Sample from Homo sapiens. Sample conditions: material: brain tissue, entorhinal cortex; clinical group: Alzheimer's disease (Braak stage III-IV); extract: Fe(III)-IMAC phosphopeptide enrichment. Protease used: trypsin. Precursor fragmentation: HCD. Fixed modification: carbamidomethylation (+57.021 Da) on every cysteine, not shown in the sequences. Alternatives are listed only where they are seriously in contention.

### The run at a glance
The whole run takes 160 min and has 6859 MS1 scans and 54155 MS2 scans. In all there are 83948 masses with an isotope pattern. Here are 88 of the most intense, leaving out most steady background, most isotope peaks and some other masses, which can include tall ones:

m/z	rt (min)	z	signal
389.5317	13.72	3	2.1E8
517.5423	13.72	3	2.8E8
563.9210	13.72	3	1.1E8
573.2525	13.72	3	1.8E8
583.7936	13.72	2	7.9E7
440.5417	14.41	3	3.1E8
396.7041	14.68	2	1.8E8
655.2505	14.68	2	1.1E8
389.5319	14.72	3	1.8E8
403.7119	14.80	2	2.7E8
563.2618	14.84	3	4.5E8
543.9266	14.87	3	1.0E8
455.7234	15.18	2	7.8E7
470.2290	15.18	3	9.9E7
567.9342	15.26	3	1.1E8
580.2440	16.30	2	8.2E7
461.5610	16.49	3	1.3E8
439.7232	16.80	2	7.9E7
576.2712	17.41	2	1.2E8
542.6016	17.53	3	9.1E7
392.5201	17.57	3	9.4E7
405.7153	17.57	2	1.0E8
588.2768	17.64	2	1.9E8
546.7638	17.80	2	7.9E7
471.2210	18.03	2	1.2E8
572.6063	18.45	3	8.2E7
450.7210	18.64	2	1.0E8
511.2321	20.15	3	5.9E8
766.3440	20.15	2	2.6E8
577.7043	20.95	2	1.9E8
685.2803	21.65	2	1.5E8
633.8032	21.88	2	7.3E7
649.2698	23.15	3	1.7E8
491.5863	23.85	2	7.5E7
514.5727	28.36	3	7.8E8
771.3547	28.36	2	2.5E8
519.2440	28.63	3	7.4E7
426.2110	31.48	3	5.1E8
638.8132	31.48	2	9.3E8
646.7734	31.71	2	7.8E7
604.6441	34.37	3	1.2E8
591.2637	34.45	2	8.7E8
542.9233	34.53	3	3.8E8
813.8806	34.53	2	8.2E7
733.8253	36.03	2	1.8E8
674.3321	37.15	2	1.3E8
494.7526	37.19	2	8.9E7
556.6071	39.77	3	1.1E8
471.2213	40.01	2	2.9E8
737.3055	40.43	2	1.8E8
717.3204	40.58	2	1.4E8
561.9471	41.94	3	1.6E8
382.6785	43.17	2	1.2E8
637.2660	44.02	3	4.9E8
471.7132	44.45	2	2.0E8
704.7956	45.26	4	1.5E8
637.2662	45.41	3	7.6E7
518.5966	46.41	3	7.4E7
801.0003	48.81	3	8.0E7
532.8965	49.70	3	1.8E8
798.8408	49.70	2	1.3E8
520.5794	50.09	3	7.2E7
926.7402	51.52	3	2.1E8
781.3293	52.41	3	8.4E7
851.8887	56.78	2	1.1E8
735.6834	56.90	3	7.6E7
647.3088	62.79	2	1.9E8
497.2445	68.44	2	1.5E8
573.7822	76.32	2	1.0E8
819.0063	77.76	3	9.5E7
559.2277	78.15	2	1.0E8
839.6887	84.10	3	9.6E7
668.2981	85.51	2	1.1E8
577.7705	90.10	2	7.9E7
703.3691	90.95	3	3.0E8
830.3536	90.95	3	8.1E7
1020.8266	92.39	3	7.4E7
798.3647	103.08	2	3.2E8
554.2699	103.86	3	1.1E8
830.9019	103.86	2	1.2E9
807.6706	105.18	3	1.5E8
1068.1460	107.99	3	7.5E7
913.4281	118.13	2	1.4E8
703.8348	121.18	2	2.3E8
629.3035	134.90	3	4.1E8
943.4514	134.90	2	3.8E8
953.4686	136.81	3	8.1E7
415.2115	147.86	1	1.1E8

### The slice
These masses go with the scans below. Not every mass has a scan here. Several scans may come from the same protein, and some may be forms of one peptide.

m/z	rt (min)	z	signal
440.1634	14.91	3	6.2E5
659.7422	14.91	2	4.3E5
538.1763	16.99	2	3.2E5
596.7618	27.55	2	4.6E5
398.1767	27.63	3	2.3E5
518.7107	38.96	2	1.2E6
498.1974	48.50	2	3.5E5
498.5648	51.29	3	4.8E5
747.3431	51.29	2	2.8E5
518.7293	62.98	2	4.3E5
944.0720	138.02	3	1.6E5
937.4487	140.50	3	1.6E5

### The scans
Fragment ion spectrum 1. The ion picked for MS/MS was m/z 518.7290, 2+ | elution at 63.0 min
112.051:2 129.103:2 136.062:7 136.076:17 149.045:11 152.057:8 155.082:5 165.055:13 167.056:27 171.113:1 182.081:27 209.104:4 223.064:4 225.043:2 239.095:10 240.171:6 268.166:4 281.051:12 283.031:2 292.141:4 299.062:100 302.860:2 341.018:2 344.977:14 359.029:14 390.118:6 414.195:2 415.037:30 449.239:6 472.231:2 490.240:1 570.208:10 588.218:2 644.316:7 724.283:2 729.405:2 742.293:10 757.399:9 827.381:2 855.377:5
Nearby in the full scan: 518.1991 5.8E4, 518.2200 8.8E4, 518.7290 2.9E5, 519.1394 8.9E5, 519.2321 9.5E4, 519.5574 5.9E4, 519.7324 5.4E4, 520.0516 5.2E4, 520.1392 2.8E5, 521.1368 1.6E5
Peptide call: AHT[Phospho]PTPGIY
Reliability: 98%
Lower-ranked matches: none
Annotation: immonium Y at 136.076, y1 at 182.081, b2 at 209.104, int. PGI at 268.166, b3-H3PO4 at 292.141, b3 at 390.118, y4 at 449.239, b5-H3PO4 at 490.240, b5-H2O at 570.208, b5 at 588.218, b7-H3PO4 at 644.316, b7-H2O at 724.283, b7 at 742.293, b8-H3PO4 at 757.399, a8 at 827.381, b8 at 855.377

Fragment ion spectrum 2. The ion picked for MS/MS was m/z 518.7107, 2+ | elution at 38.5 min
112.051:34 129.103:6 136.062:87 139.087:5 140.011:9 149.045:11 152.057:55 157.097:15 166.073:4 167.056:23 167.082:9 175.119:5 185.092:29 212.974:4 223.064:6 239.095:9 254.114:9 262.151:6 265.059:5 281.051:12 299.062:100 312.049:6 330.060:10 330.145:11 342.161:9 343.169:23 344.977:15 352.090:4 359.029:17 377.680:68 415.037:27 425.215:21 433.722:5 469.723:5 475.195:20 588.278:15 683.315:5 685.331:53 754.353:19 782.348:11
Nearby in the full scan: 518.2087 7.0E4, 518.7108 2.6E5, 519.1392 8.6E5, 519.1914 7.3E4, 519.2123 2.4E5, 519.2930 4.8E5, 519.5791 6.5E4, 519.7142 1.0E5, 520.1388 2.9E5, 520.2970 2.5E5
Peptide call: SPS[Phospho]PYYSR
Reliability: 99%
Lower-ranked matches: none
Annotation: a2 at 157.097, b2-H2O at 167.082, y1 at 175.119, b2 at 185.092, b3-H3PO4 at 254.114, y2 at 262.151, y5++ at 343.169, b3 at 352.090, y6-H3PO4++ at 377.680, y3 at 425.215, prec-H3PO4++ at 469.723, y7++ at 475.195, y4 at 588.278, y5 at 685.331, y6-H3PO4 at 754.353

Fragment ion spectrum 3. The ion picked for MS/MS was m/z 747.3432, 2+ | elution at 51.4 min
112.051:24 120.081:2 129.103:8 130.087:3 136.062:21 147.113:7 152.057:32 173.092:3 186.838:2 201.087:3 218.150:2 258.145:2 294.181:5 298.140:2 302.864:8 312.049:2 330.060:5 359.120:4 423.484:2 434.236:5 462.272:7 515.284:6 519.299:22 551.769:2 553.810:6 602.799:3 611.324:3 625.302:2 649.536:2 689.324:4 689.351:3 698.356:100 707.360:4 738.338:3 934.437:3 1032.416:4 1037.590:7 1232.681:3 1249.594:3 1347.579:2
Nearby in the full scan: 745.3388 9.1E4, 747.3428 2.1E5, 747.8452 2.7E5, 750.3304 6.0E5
Peptide call: SSDS[Phospho]PPRPQPAFK
Reliability: 85%
Lower-ranked matches: none
Annotation: immonium F at 120.081, y1-H2O at 129.103, y1-NH3 at 130.087, y1 at 147.113, y2 at 294.181, b4-H3PO4 at 359.120, y4 at 462.272, y9++ at 519.299, b11-H3PO4++ at 551.769, y10-H3PO4++ at 553.810, y10++ at 602.799, y11-H3PO4++ at 611.324, b12-H3PO4++ at 625.302, prec-H3PO4++ at 698.356, prec-H2O++ at 738.338, b9-H3PO4 at 934.437, b9 at 1032.416, y9 at 1037.590, b12-H3PO4 at 1249.594, b12 at 1347.579

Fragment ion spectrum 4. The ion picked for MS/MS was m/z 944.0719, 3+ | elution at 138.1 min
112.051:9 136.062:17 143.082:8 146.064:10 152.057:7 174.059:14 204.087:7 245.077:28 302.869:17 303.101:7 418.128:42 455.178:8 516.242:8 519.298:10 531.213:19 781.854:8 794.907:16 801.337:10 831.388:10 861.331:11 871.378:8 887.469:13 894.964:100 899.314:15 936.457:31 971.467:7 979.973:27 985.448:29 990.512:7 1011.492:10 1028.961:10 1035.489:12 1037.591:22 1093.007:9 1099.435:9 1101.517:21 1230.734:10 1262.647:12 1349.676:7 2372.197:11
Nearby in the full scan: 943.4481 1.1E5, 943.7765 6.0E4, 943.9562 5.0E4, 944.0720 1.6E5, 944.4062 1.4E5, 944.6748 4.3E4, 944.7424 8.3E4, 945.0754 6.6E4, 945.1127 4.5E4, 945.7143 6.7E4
Peptide call: [Acetyl]-MEDLDQSPLVS[Phospho]SSDS[Phospho]PPRPQPAFK
Reliability: 30%
Lower-ranked matches: [Acetyl]-MEDLDQSPLVSSS[Phospho]DS[Phospho]PPRPQPAFK (confidence 20%); [Acetyl]-MEDLDQSPLVSS[Phospho]SDS[Phospho]PPRPQPAFK (confidence 20%); [Acetyl]-MEDLDQSPLVS[Phospho]SS[Phospho]DSPPRPQPAFK (confidence 5%)
Same sequence; the site is what is uncertain.
Annotation (first sequence): a1 at 146.064, b1 at 174.059, int. ED at 245.077, b2 at 303.101, b3 at 418.128, y9++ at 519.298, b4 at 531.213, y14-H3PO4++ at 781.854, y15-H3PO4++ at 831.388, b7 at 861.331, y15-H2O++ at 871.378, y17-H3PO4++ at 936.457, y18-H3PO4++ at 979.973, y17++ at 985.448, y18++ at 1028.961, y9 at 1037.591, y20-H3PO4++ at 1101.517

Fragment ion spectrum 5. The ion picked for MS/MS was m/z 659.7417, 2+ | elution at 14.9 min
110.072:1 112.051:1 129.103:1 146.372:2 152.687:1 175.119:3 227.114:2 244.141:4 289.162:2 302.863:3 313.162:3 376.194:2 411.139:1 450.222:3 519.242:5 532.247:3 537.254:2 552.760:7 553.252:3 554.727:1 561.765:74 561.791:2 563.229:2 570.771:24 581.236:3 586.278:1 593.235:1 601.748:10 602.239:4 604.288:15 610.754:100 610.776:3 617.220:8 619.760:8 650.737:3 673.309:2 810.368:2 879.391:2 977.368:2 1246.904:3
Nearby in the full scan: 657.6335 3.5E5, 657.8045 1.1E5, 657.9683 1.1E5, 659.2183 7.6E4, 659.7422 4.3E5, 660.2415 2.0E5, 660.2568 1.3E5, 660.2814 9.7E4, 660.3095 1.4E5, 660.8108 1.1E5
Peptide call: SRS[Phospho]HS[Phospho]PMSNR
Reliability: 99%
Lower-ranked matches: none
Annotation: immonium H at 110.072, y1 at 175.119, b2-NH3 at 227.114, b2 at 244.141, y2 at 289.162, b3-H3PO4 at 313.162, y3 at 376.194, b3 at 411.139, b4-H3PO4 at 450.222, y5-H2O at 586.278, y5 at 604.288, prec-H3PO4++ at 610.754, b5-H3PO4 at 617.220, prec-H2O++ at 650.737, y6-H3PO4 at 673.309, y7-H3PO4 at 810.368, y8-H3PO4 at 977.368

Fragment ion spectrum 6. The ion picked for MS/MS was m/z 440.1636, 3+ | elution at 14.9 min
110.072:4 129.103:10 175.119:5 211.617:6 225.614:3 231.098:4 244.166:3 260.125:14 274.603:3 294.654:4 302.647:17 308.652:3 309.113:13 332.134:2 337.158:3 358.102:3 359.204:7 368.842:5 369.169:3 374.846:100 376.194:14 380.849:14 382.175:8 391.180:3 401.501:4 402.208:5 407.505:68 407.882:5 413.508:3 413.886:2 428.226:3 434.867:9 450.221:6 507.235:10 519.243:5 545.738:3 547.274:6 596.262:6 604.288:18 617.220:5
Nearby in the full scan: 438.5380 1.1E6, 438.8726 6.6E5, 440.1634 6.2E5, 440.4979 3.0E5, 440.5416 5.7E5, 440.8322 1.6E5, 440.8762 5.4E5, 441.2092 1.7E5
The same neutral mass as scan 5, at another charge and at about the same time. Shared peaks include that scan's y1, y3 and y5.
Peptide call: SRS[Phospho]HS[Phospho]PMSNR
Reliability: 55%
Lower-ranked matches: S[Phospho]RSHS[Phospho]PMSNR (confidence 45%)
Same sequence; the site is what is uncertain.
Annotation (first sequence): immonium H at 110.072, y1 at 175.119, b4-H3PO4++ at 225.614, b4++ at 274.603, y5++ at 302.647, b5-H3PO4++ at 309.113, y6-H3PO4++ at 337.158, b5++ at 358.102, y3 at 376.194, prec-H3PO4+++ at 407.505, b4-H3PO4 at 450.221, y4 at 507.235, y5 at 604.288, b5-H3PO4 at 617.220

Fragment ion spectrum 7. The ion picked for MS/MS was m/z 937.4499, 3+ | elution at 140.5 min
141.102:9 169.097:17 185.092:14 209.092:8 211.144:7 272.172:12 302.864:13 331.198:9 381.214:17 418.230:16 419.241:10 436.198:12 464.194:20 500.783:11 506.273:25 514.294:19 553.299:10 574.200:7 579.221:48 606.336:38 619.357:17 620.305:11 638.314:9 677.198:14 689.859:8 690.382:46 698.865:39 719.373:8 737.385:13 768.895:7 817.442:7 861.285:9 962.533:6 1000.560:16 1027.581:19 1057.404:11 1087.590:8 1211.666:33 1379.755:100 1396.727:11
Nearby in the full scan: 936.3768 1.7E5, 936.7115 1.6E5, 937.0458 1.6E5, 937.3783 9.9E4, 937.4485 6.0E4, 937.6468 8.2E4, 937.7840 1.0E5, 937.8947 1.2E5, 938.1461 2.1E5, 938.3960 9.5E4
Peptide call: [Gln->pyro-Glu]-QPS[Phospho]WDPSPVSSTVPAPSPLSAAAVSPSK
Reliability: 90%
Lower-ranked matches: none
Annotation: int. PA-CO at 141.102, int. PA at 169.097, int. PS at 185.092, b2 at 209.092, int. PL at 211.144, y3 at 331.198, int. PSPV at 381.214, y4 at 418.230, b4-H3PO4 at 464.194, y11++ at 514.294, int. PSPLSA at 553.299, b5-H3PO4 at 579.221, y13++ at 606.336, b5 at 677.198, y15++ at 690.382, y9 at 817.442, b7 at 861.285, y11 at 1027.581, b9 at 1057.404, y13 at 1211.666, y15 at 1379.755

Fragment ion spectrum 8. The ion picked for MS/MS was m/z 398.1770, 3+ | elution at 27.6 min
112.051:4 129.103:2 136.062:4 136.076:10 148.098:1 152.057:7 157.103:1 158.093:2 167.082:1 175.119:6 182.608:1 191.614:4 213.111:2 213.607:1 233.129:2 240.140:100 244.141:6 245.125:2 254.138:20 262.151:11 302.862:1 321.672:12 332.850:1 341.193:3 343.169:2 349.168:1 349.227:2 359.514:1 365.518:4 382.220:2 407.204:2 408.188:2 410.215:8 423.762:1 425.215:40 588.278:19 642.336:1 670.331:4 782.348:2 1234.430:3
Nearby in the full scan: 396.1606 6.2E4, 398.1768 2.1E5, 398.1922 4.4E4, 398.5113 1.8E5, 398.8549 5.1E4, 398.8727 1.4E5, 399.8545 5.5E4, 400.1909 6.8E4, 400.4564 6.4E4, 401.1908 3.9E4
Against scan 2, this peptide measures about 156.10 Da heavier. Shared peaks include that scan's y1, y2, y3, y4 and y5++. Moved by the same mass: that scan's b2 to 341.193 (b3 here).
Peptide call: RSPS[Phospho]PYYSR
Reliability: 98%
Lower-ranked matches: none
Annotation: immonium Y at 136.076, y1-NH3 at 158.093, y1 at 175.119, y3++ at 213.111, b2 at 244.141, y2-NH3 at 245.125, b5-H3PO4++ at 254.138, y2 at 262.151, b3 at 341.193, y5++ at 343.169, prec-H3PO4+++ at 365.518, y3-H2O at 407.204, y3-NH3 at 408.188, b4-H3PO4 at 410.215, y3 at 425.215, y4 at 588.278, b6-H3PO4 at 670.331

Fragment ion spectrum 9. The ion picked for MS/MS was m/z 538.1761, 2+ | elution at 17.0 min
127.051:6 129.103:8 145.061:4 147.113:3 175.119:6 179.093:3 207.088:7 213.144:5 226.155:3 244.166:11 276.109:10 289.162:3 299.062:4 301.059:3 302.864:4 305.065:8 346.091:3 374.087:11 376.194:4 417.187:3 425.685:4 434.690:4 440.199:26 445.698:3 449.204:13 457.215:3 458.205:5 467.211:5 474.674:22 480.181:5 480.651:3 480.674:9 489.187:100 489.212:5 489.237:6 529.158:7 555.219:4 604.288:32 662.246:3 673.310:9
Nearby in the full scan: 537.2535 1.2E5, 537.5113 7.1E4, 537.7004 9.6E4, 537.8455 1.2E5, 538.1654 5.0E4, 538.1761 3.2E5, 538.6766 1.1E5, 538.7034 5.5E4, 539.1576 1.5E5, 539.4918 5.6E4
Against scan 5, the neutral mass is about 243.13 Da lighter. Recurring here: scan 5's y1, y2, y3 and y5.
Peptide call: S[Phospho]HS[Phospho]PMSNR
Reliability: 99%
Lower-ranked matches: none
Annotation: y1 at 175.119, b2-H3PO4 at 207.088, y2 at 289.162, b2 at 305.065, b3-H3PO4 at 374.087, y3 at 376.194, prec-H3PO4++ at 489.187, y5 at 604.288, y6-H3PO4 at 673.310

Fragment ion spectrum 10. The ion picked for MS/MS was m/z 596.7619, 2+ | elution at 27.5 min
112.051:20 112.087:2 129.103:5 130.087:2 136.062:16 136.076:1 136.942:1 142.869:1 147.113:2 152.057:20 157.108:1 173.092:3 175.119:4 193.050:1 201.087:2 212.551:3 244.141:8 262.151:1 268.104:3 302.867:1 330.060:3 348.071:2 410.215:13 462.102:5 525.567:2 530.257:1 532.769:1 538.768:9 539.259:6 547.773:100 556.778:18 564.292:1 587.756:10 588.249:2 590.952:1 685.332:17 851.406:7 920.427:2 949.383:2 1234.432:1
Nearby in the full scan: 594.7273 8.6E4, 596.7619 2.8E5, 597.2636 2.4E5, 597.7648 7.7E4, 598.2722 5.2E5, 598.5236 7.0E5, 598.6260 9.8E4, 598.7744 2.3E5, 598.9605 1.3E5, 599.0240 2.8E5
The same neutral mass as scan 8, in a different charge state and at about the same time. Recurring here: that scan's b2, y1 and y2.
Peptide call: RSPS[Phospho]PYYSR
Reliability: 99%
Lower-ranked matches: none
Annotation: immonium R-NH3 at 112.087, immonium Y at 136.076, y1-H2O at 157.108, y1 at 175.119, b2 at 244.141, y2 at 262.151, b4-H3PO4 at 410.215, prec-H3PO4++ at 547.773, prec-H2O++ at 587.756, prec-NH3++ at 588.249, y5 at 685.332, y7-H3PO4 at 851.406, b8-H3PO4 at 920.427, y7 at 949.383

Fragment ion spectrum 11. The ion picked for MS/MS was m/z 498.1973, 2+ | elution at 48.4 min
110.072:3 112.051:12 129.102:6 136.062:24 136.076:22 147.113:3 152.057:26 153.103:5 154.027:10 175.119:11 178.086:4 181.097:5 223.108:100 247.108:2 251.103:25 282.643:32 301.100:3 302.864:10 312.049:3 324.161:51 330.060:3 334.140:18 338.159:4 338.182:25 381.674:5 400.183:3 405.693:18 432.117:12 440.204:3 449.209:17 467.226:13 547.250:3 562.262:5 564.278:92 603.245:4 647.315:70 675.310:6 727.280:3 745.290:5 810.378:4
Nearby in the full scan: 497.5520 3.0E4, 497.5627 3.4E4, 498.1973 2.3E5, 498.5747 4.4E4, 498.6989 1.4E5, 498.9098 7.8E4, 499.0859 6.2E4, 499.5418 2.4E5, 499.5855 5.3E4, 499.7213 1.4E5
Peptide call: SYT[Phospho]PEYR
Reliability: 99%
Lower-ranked matches: none
Annotation: immonium Y at 136.076, y1 at 175.119, a2 at 223.108, b2 at 251.103, y4++ at 282.643, y5-H3PO4++ at 324.161, b3-H3PO4 at 334.140, y2 at 338.182, y6-H3PO4++ at 405.693, b3 at 432.117, prec-H3PO4++ at 449.209, y3 at 467.226, y4-NH3 at 547.250, y4 at 564.278, y5-H3PO4 at 647.315, y5-H2O at 727.280, y5 at 745.290, y6-H3PO4 at 810.378

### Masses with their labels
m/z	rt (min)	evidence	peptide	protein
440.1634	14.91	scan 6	SRS[Phospho]HS[Phospho]PMSNR (site uncertain)	TRA2A
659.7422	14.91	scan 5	SRS[Phospho]HS[Phospho]PMSNR	TRA2A
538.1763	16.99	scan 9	S[Phospho]HS[Phospho]PMSNR	TRA2A
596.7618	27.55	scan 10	RSPS[Phospho]PYYSR	TRA2A (or a close relative)
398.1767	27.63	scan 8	RSPS[Phospho]PYYSR	TRA2A (or a close relative)
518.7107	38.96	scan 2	SPS[Phospho]PYYSR	TRA2A (or a close relative)
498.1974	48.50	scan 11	SYT[Phospho]PEYR	TRA2A
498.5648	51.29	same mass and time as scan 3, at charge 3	SSDS[Phospho]PPRPQPAFK	RTN4
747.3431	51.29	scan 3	SSDS[Phospho]PPRPQPAFK	RTN4
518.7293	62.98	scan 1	AHT[Phospho]PTPGIY	TRA2A
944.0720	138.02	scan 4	[Acetyl]-MEDLDQSPLVS[Phospho]SSDS[Phospho]PPRPQPAFK (only a guess)	RTN4, if the peptide is right
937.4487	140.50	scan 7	[Gln->pyro-Glu]-QPS[Phospho]WDPSPVSSTVPAPSPLSAAAVSPSK	RTN4

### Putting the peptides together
- Scans 1, 2, 5, 6, 8, 9, 10 and 11: 6 peptides of Transformer-2 protein homolog alpha (TRA2A, Q13595). These scans cover residues 86-92, 96-105, 200-208 and 259-267 of its 282 residues. 2 of the peptides could also come from a close relative.
- Scans 3 and 7: 2 peptides of Reticulon-4 (RTN4, Q9NQC3). These scans cover residues 12-24 and 105-132 of its 1192 residues. Scan 4 may belong here too.